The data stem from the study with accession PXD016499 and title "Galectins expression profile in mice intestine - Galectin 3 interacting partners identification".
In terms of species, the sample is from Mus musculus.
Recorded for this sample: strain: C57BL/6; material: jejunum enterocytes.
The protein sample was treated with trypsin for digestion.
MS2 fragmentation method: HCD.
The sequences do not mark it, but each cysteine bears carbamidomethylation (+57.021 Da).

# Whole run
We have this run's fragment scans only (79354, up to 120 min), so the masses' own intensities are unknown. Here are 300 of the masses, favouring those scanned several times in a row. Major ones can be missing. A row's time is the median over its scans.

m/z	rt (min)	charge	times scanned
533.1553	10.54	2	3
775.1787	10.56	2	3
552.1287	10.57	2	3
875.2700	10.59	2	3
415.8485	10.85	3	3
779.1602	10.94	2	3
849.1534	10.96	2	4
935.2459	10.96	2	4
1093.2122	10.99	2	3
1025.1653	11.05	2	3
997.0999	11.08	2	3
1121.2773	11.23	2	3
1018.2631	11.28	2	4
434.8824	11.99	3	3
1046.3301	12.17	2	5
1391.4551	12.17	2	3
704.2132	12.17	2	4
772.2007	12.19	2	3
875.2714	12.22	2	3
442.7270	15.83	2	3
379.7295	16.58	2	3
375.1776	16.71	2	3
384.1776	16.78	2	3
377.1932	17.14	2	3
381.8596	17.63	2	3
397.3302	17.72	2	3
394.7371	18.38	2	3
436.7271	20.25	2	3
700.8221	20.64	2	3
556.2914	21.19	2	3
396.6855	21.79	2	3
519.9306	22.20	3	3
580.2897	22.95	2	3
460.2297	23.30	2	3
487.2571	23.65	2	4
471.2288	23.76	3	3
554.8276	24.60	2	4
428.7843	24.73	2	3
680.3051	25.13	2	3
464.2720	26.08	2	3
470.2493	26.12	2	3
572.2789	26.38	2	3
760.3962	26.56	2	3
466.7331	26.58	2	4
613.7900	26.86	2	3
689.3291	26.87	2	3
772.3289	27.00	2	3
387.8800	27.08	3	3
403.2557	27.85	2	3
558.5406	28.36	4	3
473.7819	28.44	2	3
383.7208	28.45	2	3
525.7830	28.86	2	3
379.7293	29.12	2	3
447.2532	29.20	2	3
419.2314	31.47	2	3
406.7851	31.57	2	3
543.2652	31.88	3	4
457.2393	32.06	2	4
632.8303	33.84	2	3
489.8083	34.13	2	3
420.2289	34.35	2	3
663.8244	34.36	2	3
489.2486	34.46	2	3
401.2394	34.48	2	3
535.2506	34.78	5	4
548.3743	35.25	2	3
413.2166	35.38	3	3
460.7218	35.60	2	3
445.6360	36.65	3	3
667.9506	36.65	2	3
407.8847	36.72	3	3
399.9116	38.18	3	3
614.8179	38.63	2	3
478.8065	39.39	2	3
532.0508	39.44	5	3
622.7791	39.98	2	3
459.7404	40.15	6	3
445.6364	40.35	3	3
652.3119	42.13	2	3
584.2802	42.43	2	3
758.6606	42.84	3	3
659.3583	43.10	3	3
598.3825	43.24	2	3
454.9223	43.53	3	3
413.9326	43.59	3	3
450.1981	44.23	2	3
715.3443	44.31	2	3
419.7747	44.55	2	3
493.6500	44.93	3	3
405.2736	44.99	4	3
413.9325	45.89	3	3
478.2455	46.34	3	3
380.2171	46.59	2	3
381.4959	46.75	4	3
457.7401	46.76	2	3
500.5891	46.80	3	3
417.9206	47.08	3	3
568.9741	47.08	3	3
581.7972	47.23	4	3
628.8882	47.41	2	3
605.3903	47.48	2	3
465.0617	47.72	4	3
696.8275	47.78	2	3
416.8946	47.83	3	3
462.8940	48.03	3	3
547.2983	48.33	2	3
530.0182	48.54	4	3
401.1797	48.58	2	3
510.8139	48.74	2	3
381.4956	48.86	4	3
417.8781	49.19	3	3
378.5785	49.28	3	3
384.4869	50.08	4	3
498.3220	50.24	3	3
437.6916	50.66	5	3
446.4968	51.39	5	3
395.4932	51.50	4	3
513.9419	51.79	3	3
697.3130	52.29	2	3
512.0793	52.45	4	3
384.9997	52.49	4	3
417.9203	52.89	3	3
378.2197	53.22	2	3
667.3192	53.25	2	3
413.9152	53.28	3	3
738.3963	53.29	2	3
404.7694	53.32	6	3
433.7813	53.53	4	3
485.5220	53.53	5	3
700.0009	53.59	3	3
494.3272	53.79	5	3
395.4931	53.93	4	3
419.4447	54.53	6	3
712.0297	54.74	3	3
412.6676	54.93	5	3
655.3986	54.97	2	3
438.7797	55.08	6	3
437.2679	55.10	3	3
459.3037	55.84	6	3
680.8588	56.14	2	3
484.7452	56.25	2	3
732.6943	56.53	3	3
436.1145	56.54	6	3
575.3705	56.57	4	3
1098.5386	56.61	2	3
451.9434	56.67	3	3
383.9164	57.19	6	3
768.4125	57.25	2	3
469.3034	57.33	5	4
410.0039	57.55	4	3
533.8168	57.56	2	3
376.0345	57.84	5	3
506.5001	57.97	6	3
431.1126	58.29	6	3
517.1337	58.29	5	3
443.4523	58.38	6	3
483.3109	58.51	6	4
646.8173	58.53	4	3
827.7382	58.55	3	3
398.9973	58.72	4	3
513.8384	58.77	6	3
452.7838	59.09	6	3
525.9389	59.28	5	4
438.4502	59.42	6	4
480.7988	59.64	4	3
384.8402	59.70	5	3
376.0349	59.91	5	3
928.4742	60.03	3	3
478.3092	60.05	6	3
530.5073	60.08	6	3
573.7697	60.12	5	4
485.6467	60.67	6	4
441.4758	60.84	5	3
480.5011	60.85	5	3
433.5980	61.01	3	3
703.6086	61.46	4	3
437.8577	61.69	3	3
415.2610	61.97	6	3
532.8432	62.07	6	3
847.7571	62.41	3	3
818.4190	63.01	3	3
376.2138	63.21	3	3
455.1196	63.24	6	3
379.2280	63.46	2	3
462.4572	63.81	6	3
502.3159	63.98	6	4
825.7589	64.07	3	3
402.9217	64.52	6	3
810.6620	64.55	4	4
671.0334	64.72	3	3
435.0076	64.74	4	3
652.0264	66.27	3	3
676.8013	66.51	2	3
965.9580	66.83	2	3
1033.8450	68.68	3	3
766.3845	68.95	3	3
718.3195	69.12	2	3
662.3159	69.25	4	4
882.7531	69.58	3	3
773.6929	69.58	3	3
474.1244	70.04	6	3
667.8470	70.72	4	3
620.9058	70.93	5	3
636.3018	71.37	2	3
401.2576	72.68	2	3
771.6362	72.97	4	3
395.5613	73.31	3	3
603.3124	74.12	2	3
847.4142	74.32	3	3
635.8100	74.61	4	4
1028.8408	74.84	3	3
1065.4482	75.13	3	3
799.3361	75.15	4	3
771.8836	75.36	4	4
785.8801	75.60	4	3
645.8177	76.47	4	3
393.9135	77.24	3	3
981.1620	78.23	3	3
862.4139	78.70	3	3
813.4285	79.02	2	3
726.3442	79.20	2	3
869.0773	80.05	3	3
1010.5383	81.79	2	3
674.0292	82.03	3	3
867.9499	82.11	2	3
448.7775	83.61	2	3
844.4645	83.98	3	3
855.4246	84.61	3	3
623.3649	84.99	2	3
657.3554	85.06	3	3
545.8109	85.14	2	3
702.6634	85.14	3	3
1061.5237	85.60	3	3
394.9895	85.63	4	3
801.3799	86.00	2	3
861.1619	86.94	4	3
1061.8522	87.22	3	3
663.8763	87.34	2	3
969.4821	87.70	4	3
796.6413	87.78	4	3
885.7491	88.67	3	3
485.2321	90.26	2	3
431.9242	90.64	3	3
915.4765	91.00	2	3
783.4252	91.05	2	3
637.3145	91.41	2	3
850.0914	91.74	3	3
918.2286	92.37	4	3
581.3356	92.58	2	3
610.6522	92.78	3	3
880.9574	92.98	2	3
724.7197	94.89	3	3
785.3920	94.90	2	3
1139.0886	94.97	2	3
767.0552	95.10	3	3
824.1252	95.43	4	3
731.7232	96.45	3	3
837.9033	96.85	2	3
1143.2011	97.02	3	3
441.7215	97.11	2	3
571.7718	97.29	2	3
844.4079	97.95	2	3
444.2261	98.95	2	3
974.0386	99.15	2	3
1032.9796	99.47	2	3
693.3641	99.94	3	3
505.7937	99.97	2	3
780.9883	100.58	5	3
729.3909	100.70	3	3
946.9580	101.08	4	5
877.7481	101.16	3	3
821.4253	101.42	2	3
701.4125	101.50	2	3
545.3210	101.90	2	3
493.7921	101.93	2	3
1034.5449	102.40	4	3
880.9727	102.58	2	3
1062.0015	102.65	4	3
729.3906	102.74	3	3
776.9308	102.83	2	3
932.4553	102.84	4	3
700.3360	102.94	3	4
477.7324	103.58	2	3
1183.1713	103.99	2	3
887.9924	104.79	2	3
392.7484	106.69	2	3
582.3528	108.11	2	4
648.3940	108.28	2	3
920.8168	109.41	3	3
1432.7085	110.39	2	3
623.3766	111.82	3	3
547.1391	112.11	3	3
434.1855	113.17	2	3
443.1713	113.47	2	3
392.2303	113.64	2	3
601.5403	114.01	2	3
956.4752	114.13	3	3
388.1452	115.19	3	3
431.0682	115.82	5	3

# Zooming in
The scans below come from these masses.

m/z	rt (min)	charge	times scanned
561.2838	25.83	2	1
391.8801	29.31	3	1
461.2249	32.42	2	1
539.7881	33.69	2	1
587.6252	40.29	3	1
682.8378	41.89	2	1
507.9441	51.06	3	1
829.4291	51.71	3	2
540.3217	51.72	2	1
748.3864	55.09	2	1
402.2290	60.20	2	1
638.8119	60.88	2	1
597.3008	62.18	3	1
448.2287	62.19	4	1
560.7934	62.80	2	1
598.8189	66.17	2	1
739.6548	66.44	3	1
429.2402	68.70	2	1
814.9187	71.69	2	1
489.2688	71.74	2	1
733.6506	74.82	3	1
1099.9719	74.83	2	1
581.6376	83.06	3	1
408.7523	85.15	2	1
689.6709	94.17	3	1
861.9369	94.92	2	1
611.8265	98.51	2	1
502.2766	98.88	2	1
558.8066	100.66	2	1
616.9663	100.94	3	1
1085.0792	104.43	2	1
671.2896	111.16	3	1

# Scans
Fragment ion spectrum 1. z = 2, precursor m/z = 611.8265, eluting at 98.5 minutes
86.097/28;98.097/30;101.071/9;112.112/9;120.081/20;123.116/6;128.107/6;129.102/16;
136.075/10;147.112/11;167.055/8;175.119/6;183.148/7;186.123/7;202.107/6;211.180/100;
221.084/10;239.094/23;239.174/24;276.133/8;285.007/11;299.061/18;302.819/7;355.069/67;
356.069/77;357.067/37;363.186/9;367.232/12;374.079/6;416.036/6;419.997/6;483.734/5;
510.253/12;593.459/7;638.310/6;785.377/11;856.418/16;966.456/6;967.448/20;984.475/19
Call: [Delta:H(2)C(2)]-LVQAFQFTDK
Conf.: 0.75
Other possibilities: n/a
Explained peaks:
86.097 → imm. L/I
101.071 → imm. Q
112.112 → a1
120.081 → imm. F
129.102 → y1-18
147.112 → y1
211.180 → a2
239.174 → b2
276.133 → int FQ
363.186 → y3
367.232 → b3
483.734 → y8-18^2+
510.253 → y4
638.310 → y5
785.377 → y6
856.418 → y7
966.456 → y8-18
967.448 → y8-17
984.475 → y8

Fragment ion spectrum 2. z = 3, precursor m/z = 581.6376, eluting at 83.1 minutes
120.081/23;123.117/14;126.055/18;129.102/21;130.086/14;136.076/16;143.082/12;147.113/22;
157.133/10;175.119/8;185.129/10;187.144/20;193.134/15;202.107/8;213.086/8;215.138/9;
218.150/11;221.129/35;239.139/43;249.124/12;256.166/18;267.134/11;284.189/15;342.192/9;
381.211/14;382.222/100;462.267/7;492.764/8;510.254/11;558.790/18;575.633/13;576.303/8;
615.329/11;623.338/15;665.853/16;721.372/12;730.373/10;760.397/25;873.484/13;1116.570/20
Call: [Acetyl]-QLETIDQLHLEYAK
Conf.: 0.75
Other possibilities: n/a
Explained peaks:
129.102 → y1-18
130.086 → y1-17
136.076 → imm. Y
143.082 → a1
147.113 → y1
187.144 → int TI-28
215.138 → int TI
218.150 → y2
256.166 → a2
267.134 → b2-17
381.211 → y3
492.764 → y8-17^2+
510.254 → y4
558.790 → y9^2+
575.633 → precursor-18^3+
615.329 → y10^2+
623.338 → y5
665.853 → y11^2+
721.372 → y12-18^2+
730.373 → y12^2+
760.397 → y6
873.484 → y7
1116.570 → y9

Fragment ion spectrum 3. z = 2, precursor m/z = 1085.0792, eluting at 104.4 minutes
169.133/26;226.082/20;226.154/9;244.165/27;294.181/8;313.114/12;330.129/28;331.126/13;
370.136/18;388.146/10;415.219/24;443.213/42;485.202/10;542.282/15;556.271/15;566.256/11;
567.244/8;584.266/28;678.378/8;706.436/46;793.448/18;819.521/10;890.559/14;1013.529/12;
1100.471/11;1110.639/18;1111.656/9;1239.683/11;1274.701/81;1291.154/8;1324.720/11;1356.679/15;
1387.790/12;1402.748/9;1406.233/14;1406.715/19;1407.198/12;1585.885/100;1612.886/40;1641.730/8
Call: [Acetyl]-NSSGPVPTLPEGITVAYTVPK
Conf.: 0.35
Other possibilities: n/a
Explained peaks:
226.082 → b2-18
226.154 → y2-18
244.165 → y2
294.181 → int PVP
313.114 → b3-18
331.126 → b3
370.136 → b4-18
388.146 → b4
485.202 → b5
556.271 → a6
566.256 → b6-18
567.244 → b6-17
584.266 → b6
678.378 → y6
793.448 → y15^2+
1274.701 → y12
1387.790 → y13
1585.885 → y15

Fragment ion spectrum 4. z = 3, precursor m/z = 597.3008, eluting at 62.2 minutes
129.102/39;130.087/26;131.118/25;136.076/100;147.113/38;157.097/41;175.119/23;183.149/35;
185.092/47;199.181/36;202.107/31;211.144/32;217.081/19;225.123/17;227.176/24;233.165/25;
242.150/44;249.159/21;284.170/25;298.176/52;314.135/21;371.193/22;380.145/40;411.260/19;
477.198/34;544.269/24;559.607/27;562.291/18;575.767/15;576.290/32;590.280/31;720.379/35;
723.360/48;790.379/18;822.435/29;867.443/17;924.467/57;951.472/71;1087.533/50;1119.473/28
Call: LPSEYIYGFGEHIHK
Conf.: 0.99
Other possibilities: n/a
Explained peaks:
129.102 → y1-18
130.087 → y1-17
136.076 → imm. Y
147.113 → y1
157.097 → int PS-28
183.149 → a2
185.092 → int PS
211.144 → b2
217.081 → int SE
284.170 → y2
298.176 → b3
314.135 → int PSE
380.145 → int SEY
477.198 → int PSEY
544.269 → y9^2+
559.607 → y14^3+
590.280 → b5
720.379 → y6
790.379 → y13^2+
867.443 → y7
924.467 → y8
1087.533 → y9
Likely also present: LQEVFGCAIR/2 at m/z 596.81, with y1 175.119, b2 242.150, b3 371.193, y5 576.290, y6 723.360, y8 951.472

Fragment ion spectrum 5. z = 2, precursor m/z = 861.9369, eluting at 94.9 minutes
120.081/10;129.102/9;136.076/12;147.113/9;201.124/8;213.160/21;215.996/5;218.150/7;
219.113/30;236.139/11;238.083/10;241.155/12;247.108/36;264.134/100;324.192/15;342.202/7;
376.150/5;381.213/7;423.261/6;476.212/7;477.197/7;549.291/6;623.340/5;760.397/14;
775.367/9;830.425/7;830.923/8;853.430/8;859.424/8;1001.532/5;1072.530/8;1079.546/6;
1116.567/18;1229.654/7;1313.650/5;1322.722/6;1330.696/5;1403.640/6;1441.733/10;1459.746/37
Call: no reliable match

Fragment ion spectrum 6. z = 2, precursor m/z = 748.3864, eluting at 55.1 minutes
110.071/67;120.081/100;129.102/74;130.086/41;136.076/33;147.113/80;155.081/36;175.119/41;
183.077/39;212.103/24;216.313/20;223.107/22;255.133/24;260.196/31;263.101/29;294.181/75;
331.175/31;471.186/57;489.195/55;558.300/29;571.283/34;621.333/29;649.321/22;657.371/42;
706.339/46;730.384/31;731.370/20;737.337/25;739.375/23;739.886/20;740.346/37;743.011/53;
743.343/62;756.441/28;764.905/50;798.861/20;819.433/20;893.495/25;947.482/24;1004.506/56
Call: [Delta:H(2)C(2)]-LDYGQHVVAGTPGR
Conf.: 0.35
Other possibilities: n/a
Explained peaks:
110.071 → imm. H
136.076 → imm. Y
175.119 → y1
255.133 → b2
558.300 → y6
621.333 → y12^2+
657.371 → y7
739.375 → precursor-18^2+
739.886 → precursor-17^2+
740.346 → b6
756.441 → y8
893.495 → y9

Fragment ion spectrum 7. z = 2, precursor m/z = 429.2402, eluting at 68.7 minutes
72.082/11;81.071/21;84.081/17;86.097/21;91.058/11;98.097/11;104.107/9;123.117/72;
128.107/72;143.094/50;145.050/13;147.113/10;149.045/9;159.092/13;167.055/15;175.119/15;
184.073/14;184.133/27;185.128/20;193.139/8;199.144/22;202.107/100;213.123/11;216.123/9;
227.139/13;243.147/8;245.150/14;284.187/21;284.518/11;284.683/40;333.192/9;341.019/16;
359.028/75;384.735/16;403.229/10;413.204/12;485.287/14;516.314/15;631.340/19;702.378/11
Call: [Acetyl]-LADLVER
Conf.: 0.70
Other possibilities: n/a
Explained peaks:
72.082 → imm. V
86.097 → imm. L/I
128.107 → a1
175.119 → y1
199.144 → a2
227.139 → b2
403.229 → y3
516.314 → y4
631.340 → y5
702.378 → y6

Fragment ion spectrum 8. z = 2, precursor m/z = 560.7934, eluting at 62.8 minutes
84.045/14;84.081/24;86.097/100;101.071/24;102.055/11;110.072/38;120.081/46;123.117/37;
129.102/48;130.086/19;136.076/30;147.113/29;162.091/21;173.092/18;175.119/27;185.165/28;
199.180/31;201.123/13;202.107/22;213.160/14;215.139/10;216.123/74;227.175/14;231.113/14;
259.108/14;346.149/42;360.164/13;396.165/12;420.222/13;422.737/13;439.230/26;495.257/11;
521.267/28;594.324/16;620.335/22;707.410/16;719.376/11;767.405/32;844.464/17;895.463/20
Call: [Acetyl]-FSHLVGYGAK
Conf.: 0.70
Other possibilities: n/a
Explained peaks:
84.081 → imm. K-17
86.097 → imm. L/I
110.072 → imm. H
120.081 → imm. F
129.102 → y1-18
130.086 → y1-17
136.076 → imm. Y
147.113 → y1
162.091 → a1
201.123 → y2-17
259.108 → b2-18
396.165 → b3-18
420.222 → y4-18
422.737 → y8^2+
495.257 → y5
594.324 → y6
707.410 → y7
844.464 → y8

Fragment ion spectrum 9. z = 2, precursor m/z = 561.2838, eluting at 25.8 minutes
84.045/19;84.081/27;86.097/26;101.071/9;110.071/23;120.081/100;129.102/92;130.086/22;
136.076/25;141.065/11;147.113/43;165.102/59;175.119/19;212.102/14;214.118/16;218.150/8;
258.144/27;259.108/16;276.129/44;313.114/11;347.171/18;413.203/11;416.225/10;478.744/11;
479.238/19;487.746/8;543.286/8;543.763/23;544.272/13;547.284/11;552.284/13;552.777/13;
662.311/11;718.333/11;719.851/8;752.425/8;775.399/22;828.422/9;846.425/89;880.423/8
Call: FQALDRDEK
Conf.: 0.99
Other possibilities: n/a
Explained peaks:
84.045 → imm. E-18
84.081 → imm. K-17
86.097 → imm. L/I
101.071 → imm. Q
120.081 → imm. F
129.102 → y1-18
130.086 → y1-17
147.113 → y1
258.144 → y2-18
259.108 → b2-17
276.129 → b2
347.171 → b3
478.744 → y8-18^2+
479.238 → y8-17^2+
487.746 → y8^2+
547.284 → y4
552.284 → precursor-18^2+
552.777 → precursor-17^2+
662.311 → y5
775.399 → y6
828.422 → y7-18
846.425 → b7

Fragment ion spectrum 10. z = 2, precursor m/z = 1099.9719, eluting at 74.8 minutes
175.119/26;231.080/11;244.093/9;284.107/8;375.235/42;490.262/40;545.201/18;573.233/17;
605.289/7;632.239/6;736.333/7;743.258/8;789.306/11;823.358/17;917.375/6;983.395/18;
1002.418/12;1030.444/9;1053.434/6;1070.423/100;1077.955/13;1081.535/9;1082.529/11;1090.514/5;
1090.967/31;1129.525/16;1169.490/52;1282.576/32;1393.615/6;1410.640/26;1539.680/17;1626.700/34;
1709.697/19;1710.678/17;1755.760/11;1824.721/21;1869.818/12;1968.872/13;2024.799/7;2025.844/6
Call: M[Oxidation]T[Dehydrated]VNESEQLVSCSMDDTVR
Conf.: 0.90
Other possibilities: n/a
Explained peaks:
175.119 → y1
231.080 → b2
244.093 → int NE
375.235 → y3
490.262 → y4
573.233 → b5
605.289 → y5
736.333 → y6
789.306 → b7
823.358 → y7
917.375 → b8
983.395 → y8
1030.444 → b9
1070.423 → y9
1090.967 → precursor-18^2+
1129.525 → b10
1169.490 → y10
1282.576 → y11
1393.615 → y12-17
1410.640 → y12
1539.680 → y13
1626.700 → y14
1709.697 → b15
1755.760 → y15
1824.721 → b16
1869.818 → y16
1968.872 → y17
2024.799 → b18

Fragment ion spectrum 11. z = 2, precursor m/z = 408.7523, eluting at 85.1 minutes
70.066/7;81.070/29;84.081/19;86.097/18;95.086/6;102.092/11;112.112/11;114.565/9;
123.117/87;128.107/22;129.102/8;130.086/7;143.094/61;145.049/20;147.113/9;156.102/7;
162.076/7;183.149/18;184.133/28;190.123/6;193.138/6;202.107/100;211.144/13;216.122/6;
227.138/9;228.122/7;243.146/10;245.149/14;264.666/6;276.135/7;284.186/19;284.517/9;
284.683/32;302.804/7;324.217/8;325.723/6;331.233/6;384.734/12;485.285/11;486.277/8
Call: not identified

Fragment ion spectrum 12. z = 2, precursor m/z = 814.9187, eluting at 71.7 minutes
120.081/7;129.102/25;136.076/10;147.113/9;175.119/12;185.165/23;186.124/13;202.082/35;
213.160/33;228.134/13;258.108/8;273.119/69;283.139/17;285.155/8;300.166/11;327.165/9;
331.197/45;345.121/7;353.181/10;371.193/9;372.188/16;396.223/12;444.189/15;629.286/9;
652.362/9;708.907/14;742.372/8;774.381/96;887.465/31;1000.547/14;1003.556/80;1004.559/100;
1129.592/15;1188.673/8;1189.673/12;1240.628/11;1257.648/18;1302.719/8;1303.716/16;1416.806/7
Call: SNAVQELLPSCVPSK
Conf.: 0.99
Other possibilities: n/a
Explained peaks:
129.102 → y1-18
147.113 → y1
202.082 → b2
228.134 → int VQ
258.108 → int QE
273.119 → b3
285.155 → int NAV
331.197 → y3
345.121 → int PSC
353.181 → int QEL-18
371.193 → int QEL
372.188 → b4
444.189 → int PSCV
629.286 → b6
742.372 → b7
774.381 → y7
887.465 → y8
1000.547 → y9
1129.592 → y10
1240.628 → y11-17
1257.648 → y11

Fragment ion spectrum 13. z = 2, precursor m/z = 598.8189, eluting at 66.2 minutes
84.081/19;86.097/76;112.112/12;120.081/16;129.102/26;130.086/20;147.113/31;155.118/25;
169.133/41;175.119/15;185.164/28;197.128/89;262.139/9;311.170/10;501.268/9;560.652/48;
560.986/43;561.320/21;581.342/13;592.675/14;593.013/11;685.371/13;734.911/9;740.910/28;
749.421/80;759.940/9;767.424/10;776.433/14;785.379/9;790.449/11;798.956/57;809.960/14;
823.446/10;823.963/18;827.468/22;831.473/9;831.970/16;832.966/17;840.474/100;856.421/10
Call: LVQAFQFTDK
Conf.: 0.90
Other possibilities: n/a
Explained peaks:
84.081 → imm. K-17
86.097 → imm. L/I
120.081 → imm. F
129.102 → y1-18
130.086 → y1-17
147.113 → y1
185.164 → a2
262.139 → y2
785.379 → y6
856.421 → y7

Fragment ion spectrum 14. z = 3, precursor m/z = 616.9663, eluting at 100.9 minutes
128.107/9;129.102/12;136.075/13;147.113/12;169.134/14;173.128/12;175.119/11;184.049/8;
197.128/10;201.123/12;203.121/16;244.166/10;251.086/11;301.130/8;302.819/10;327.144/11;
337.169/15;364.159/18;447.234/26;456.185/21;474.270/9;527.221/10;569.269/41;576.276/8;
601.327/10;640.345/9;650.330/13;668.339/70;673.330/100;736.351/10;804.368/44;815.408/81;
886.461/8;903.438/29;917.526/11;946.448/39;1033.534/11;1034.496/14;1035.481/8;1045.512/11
Call: [Acetyl]-HFELVFMVMPEHYK
Conf.: 0.85
Other possibilities: n/a
Explained peaks:
129.102 → y1-18
136.075 → imm. Y
147.113 → y1
301.130 → int HY
327.144 → b2
337.169 → y5^2+
364.159 → int PEH
447.234 → y3
456.185 → b3
527.221 → int PEHY
569.269 → b4
576.276 → y4
640.345 → a5
650.330 → b5-18
668.339 → b5
673.330 → y5
804.368 → y6
815.408 → b6
903.438 → y7
946.448 → b7
1045.512 → b8

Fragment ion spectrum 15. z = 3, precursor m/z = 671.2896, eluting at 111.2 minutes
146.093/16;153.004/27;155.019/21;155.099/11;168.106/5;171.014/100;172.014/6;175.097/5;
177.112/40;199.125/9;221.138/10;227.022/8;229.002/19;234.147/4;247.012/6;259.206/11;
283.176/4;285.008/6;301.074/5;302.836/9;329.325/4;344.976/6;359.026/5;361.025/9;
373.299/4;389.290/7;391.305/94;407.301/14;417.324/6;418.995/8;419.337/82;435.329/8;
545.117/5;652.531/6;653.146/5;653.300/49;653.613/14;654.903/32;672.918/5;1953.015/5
Call: no confident match

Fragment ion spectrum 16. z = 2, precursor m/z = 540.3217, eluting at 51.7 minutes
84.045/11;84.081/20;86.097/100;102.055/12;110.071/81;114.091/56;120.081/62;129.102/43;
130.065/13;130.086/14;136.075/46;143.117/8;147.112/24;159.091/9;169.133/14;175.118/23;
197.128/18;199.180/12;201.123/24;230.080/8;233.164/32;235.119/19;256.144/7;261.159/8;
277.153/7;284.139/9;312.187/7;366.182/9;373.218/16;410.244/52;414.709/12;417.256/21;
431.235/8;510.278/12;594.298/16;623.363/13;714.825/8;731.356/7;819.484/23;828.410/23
Call: LFPVLHPTR
Conf.: 0.98
Other possibilities: n/a
Explained peaks:
86.097 → imm. L/I
110.071 → imm. H
120.081 → imm. F
169.133 → int PV-28
175.118 → y1
197.128 → int PV
233.164 → a2
235.119 → int HP
261.159 → b2
312.187 → y5^2+
373.218 → y3
410.244 → y7^2+
510.278 → y4
623.363 → y5
819.484 → y7

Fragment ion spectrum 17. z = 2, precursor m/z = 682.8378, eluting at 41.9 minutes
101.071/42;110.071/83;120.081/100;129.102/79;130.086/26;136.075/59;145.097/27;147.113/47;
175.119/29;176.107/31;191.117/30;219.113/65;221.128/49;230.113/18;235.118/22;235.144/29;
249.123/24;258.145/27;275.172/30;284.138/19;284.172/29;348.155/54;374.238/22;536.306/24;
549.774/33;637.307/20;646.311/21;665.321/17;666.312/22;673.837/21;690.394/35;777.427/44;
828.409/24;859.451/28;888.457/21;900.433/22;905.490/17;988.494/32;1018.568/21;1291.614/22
Call: FTQEDEQLVQK
Conf.: 0.99
Other possibilities: n/a
Explained peaks:
101.071 → imm. Q
120.081 → imm. F
129.102 → y1-18
130.086 → y1-17
147.113 → y1
221.128 → a2
249.123 → b2
258.145 → y2-17
275.172 → y2
374.238 → y3
549.774 → y9-18^2+
673.837 → precursor-18^2+
859.451 → y7
988.494 → y8

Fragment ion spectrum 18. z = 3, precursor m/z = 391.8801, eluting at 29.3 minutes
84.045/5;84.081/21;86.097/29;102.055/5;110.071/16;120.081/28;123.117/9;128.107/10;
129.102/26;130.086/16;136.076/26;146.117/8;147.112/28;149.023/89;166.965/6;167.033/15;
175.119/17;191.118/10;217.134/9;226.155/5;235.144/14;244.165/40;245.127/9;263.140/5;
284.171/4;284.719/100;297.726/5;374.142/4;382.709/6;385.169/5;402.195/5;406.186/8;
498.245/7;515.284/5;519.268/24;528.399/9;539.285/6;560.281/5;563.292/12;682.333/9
Call: KASDLVEFHK
Conf.: 0.99
Other possibilities: n/a
Explained peaks:
84.045 → imm. E-18
84.081 → imm. K-17
86.097 → imm. L/I
102.055 → imm. E
110.071 → imm. H
120.081 → imm. F
129.102 → y1-18
130.086 → y1-17
147.112 → y1
284.171 → y2
385.169 → b4-17
402.195 → b4
515.284 → b5
560.281 → y4

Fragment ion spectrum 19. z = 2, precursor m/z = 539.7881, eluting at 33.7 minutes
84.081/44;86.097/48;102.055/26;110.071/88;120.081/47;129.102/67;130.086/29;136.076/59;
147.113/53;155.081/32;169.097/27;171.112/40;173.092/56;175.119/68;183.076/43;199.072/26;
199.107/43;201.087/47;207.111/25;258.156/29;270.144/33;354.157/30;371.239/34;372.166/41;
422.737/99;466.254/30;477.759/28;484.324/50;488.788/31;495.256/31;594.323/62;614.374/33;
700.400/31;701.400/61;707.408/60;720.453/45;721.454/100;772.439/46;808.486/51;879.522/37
Call: FSHLVGYGAK
Conf.: 0.99
Other possibilities: n/a
Explained peaks:
84.081 → imm. K-17
86.097 → imm. L/I
110.071 → imm. H
120.081 → imm. F
129.102 → y1-18
130.086 → y1-17
136.076 → imm. Y
147.113 → y1
207.111 → a2
354.157 → b3-18
372.166 → b3
422.737 → y8^2+
466.254 → y9^2+
495.256 → y5
594.323 → y6
707.408 → y7

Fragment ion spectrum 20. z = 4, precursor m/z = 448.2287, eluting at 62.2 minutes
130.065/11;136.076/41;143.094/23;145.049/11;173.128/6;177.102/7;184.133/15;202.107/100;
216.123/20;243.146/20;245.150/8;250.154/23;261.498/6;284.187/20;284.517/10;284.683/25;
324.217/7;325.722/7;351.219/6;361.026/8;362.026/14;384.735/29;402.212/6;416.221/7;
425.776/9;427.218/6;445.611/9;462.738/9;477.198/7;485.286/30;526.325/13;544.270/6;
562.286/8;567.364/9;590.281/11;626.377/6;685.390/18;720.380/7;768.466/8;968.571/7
The same neutral mass as scan 4, in a different charge state and at about the same time. Recurring here: that scan's b5, y6 and y9^2+.
Call: LPSEYIYGFGEHIHK
Conf.: 0.90
Other possibilities: n/a
Explained peaks:
136.076 → imm. Y
427.218 → b4
462.738 → y8^2+
544.270 → y9^2+
562.286 → a5
590.281 → b5
720.380 → y6

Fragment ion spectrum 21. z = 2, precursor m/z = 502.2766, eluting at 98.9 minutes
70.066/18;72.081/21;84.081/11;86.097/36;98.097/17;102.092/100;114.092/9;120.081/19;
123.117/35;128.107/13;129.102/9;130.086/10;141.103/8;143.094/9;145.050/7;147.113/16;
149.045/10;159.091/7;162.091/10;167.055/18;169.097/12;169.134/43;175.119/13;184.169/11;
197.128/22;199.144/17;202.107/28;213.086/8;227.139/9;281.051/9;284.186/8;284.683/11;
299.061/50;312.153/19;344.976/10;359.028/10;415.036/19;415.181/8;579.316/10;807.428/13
Call: [Delta:H(2)C(2)]-VADLADFVK
Conf.: 0.85
Other possibilities: n/a
Explained peaks:
72.081 → imm. V
84.081 → imm. K-17
86.097 → imm. L/I
98.097 → a1
120.081 → imm. F
129.102 → y1-18
130.086 → y1-17
147.113 → y1
169.134 → a2
197.128 → b2
312.153 → b3
415.181 → int DLAD
579.316 → y5
807.428 → y7

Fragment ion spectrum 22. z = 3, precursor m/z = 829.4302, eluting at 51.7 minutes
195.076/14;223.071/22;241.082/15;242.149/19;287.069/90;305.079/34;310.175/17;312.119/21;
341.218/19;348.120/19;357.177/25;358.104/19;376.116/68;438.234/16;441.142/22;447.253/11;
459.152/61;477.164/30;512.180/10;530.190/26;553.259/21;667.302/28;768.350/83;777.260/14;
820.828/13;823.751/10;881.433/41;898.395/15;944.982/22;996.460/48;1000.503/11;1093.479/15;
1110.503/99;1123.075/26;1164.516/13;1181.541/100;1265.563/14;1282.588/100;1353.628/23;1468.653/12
Call: LQDLQGEKDALDSEKQQITAQK
Conf.: 0.60
Other possibilities: n/a
Explained peaks:
242.149 → b2
357.177 → b3
447.253 → y4
823.751 → precursor-17^3+
944.982 → y17^2+
1000.503 → y18-17^2+
1123.075 → y20^2+

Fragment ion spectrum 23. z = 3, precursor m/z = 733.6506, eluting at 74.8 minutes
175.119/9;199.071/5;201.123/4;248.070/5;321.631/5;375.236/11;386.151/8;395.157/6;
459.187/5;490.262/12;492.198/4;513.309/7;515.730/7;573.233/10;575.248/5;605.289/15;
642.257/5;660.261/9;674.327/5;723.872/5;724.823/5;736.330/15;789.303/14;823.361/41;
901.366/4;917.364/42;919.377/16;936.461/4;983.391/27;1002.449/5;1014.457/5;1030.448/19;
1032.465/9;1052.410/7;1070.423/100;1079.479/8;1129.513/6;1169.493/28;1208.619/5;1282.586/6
The same neutral mass as scan 10, at another charge and at about the same time. The peaks in common include scan 10's y4, y5, y6, y7, y8, y9, y10 and y11.
Call: M[Oxidation]T[Dehydrated]VNESEQLVSCSMDDTVR
Conf.: 0.60
Other possibilities: M[Oxidation]TVNE[Dehydrated]SEQLVSCSMDDTVR, probability 0.20; M[Oxidation]TVNES[Dehydrated]EQLVSCSMDDTVR, probability 0.05
Explained peaks, taking the likeliest candidate:
175.119 → y1
201.123 → int TV
248.070 → int SC
375.236 → y3
490.262 → y4
492.198 → y8^2+
573.233 → b5
605.289 → y5
642.257 → b6-18
660.261 → b6
736.330 → y6
789.303 → b7
823.361 → y7
917.364 → b8
983.391 → y8
1002.449 → a9
1030.448 → b9
1052.410 → y9-18
1070.423 → y9
1129.513 → b10
1169.493 → y10
1282.586 → y11

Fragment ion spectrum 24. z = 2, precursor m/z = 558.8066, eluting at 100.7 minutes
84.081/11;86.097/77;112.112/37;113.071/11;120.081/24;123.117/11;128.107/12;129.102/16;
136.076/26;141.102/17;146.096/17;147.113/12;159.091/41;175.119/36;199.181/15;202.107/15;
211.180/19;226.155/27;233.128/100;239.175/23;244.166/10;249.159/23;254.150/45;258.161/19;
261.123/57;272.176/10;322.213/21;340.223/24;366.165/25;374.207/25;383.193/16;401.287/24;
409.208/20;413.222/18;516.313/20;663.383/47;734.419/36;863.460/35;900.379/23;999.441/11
Call: [Delta:H(2)C(2)]-INEAFDLLR
Conf.: 0.85
Other possibilities: n/a
Explained peaks:
86.097 → imm. L/I
112.112 → a1
120.081 → imm. F
175.119 → y1
226.155 → a2
254.150 → b2
366.165 → b3-17
383.193 → b3
401.287 → y3
516.313 → y4
663.383 → y5
734.419 → y6
863.460 → y7

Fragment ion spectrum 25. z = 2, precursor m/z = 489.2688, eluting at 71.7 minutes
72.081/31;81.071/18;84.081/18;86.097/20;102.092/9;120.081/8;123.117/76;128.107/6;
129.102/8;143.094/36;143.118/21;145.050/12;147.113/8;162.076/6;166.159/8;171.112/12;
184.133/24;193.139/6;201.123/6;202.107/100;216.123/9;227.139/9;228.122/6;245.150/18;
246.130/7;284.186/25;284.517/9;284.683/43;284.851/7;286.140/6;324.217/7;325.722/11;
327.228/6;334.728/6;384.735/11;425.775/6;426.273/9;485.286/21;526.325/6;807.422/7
Relative to scan 21, this peptide measures about 26.02 Da lighter. Recurring here: that scan's y1 and y7. Shifted by that mass: scan 21's b2 to 171.112, b3 to 286.140.
Call: VADLADFVK
Conf.: 0.90
Other possibilities: n/a
Explained peaks:
72.081 → imm. V
84.081 → imm. K-17
86.097 → imm. L/I
120.081 → imm. F
129.102 → y1-18
143.118 → a2
147.113 → y1
171.112 → b2
246.130 → y4-17^2+
286.140 → b3
807.422 → y7

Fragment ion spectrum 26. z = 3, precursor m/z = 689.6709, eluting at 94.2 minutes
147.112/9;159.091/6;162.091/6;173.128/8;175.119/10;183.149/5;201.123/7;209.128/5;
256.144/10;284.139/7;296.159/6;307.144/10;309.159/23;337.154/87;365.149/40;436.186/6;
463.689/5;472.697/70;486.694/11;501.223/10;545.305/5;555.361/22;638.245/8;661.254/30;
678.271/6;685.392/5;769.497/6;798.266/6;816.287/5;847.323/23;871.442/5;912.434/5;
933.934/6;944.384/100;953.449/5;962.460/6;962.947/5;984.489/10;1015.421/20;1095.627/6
Call: VTTTESVTDYYTLPIGIR, carrying a potassium ion in place of a proton (+37.956 Da) at an undetermined site
Conf.: 0.40
Other possibilities: n/a
Explained peaks:
173.128 → a2
175.119 → y1
201.123 → b2
555.361 → y5
769.497 → y7
933.934 → y16^2+
984.489 → y17^2+
1095.627 → y9

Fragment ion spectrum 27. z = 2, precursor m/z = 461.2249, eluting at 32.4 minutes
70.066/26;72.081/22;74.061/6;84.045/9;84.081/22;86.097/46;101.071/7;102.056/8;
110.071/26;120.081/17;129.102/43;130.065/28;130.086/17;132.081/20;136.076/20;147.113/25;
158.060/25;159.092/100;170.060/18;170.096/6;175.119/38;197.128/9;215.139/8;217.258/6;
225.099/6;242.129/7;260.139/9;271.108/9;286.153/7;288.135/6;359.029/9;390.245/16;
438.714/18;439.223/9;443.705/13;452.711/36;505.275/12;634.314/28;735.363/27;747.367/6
Call: WTEDSKR
Conf.: 0.99
Other possibilities: n/a
Explained peaks:
74.061 → imm. T
84.045 → imm. E-18
84.081 → imm. K-17
102.056 → imm. E
159.092 → imm. W
175.119 → y1
260.139 → a2
288.135 → b2
390.245 → y3
452.711 → precursor-17^2+
505.275 → y4
634.314 → y5
735.363 → y6

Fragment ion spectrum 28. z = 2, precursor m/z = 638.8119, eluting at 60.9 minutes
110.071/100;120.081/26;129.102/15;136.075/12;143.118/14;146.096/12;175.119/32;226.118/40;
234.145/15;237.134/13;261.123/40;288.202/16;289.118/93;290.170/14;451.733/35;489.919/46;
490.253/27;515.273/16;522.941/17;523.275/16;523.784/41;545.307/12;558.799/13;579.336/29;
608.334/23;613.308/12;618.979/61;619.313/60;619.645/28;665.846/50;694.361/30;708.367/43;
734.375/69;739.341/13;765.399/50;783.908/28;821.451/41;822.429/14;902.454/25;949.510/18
Call: DDPQLYQEIR
Conf.: 0.99
Other possibilities: n/a
Explained peaks:
136.075 → imm. Y
175.119 → y1
288.202 → y2
515.273 → y8-17^2+
523.784 → y8^2+
545.307 → y4
708.367 → y5
821.451 → y6
949.510 → y7

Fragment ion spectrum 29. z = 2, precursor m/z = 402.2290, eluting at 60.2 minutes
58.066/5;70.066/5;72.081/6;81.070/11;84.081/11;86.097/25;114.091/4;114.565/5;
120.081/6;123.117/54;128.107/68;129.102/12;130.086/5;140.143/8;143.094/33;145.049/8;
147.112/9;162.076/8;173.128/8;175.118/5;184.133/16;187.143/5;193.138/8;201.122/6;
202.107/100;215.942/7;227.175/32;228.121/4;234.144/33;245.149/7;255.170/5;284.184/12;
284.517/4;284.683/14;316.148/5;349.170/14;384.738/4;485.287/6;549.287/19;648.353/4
Call: [Acetyl]-LVSIDSK
Conf.: 0.85
Other possibilities: n/a
Explained peaks:
72.081 → imm. V
84.081 → imm. K-17
86.097 → imm. L/I
128.107 → a1
129.102 → y1-18
130.086 → y1-17
147.112 → y1
227.175 → a2
234.144 → y2
255.170 → b2
316.148 → int SID
349.170 → y3
549.287 → y5
648.353 → y6

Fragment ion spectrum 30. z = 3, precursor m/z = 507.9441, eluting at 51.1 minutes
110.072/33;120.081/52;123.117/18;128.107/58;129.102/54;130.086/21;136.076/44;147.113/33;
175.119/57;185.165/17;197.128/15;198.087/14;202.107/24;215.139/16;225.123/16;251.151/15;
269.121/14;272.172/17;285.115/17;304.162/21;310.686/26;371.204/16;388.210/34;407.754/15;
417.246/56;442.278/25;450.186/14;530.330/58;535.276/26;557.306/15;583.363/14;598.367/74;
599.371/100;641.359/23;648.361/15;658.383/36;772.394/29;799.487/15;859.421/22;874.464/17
Call: IHHFLSEQLLER
Conf.: 0.99
Other possibilities: n/a
Explained peaks:
110.072 → imm. H
120.081 → imm. F
175.119 → y1
251.151 → b2
304.162 → y2
388.210 → b3
417.246 → y3
530.330 → y4
535.276 → b4
641.359 → y5-17
648.361 → b5
658.383 → y5
874.464 → y7

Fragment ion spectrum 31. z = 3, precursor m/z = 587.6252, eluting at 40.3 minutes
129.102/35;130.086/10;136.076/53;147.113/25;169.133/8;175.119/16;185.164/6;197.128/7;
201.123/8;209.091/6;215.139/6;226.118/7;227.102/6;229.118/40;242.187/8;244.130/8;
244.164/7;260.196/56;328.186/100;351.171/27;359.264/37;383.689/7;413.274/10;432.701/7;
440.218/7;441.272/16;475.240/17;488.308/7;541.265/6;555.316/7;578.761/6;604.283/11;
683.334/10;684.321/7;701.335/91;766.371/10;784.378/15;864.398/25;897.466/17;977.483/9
Call: KDPVNETLYPEHYR
Conf.: 0.99
Other possibilities: n/a
Explained peaks:
136.076 → imm. Y
169.133 → int PV-28
175.119 → y1
197.128 → int PV
215.139 → int TL
226.118 → b2-18
227.102 → b2-17
244.130 → b2
351.171 → y5^2+
383.689 → b7-18^2+
432.701 → y6^2+
475.240 → y3
604.283 → y4
683.334 → b6
701.335 → y5
766.371 → b7-18
784.378 → b7
864.398 → y6
897.466 → b8
977.483 → y7

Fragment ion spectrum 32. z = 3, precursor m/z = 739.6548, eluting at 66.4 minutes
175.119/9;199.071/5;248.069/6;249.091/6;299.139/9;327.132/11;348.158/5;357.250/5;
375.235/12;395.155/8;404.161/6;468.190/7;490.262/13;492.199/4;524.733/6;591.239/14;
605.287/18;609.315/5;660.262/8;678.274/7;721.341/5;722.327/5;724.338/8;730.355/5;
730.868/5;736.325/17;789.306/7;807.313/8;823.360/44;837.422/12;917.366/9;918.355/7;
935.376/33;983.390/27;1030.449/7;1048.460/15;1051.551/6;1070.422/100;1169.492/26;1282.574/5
Compared with scan 10, this peptide measures about 18.01 Da heavier. The peaks in common include that scan's y4, y5, y6, y7, y8, y9, y10 and y11. Shifted by that mass: that scan's b2 to 249.091, b5 to 591.239, b7 to 807.313, b8 to 935.376, b9 to 1048.460.
Call: M[Oxidation]TVNESEQLVSCSMDDTVR
Conf.: 0.99
Other possibilities: n/a
Explained peaks:
175.119 → y1
248.069 → int SC
249.091 → b2
348.158 → b3
375.235 → y3
490.262 → y4
492.199 → y8^2+
591.239 → b5
605.287 → y5
660.262 → b6-18
678.274 → b6
736.325 → y6
789.306 → b7-18
807.313 → b7
823.360 → y7
917.366 → b8-18
918.355 → b8-17
935.376 → b8
983.390 → y8
1030.449 → b9-18
1048.460 → b9
1070.422 → y9
1169.492 → y10
1282.574 → y11

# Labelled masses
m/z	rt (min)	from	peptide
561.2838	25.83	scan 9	FQALDRDEK
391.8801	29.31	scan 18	KASDLVEFHK
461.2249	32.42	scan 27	WTEDSKR
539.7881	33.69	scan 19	FSHLVGYGAK
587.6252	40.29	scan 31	KDPVNETLYPEHYR
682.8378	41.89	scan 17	FTQEDEQLVQK
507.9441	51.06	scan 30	IHHFLSEQLLER
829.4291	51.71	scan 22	LQDLQGEKDALDSEKQQITAQK (uncertain)
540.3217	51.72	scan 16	LFPVLHPTR
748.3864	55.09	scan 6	[Delta:H(2)C(2)]-LDYGQHVVAGTPGR (only a guess)
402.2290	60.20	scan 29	[Acetyl]-LVSIDSK
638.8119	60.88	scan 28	DDPQLYQEIR
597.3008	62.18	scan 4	LPSEYIYGFGEHIHK
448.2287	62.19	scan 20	LPSEYIYGFGEHIHK
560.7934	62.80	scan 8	[Acetyl]-FSHLVGYGAK (uncertain)
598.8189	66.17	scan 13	LVQAFQFTDK
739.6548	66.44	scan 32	M[Oxidation]TVNESEQLVSCSMDDTVR
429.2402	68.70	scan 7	[Acetyl]-LADLVER (uncertain)
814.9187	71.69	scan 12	SNAVQELLPSCVPSK
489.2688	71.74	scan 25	VADLADFVK
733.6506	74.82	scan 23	M[Oxidation]T[Dehydrated]VNESEQLVSCSMDDTVR (site uncertain)
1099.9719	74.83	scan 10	M[Oxidation]T[Dehydrated]VNESEQLVSCSMDDTVR
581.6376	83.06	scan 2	[Acetyl]-QLETIDQLHLEYAK (uncertain)
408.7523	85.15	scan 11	no label
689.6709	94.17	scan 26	VTTTESVTDYYTLPIGIR + a potassium ion in place of a proton (+37.956 Da) (site open) (only a guess)
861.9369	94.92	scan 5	no label
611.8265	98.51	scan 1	[Delta:H(2)C(2)]-LVQAFQFTDK (uncertain)
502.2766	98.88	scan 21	[Delta:H(2)C(2)]-VADLADFVK
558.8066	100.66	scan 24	[Delta:H(2)C(2)]-INEAFDLLR
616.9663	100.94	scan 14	[Acetyl]-HFELVFMVMPEHYK
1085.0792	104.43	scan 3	[Acetyl]-NSSGPVPTLPEGITVAYTVPK (only a guess)
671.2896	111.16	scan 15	no label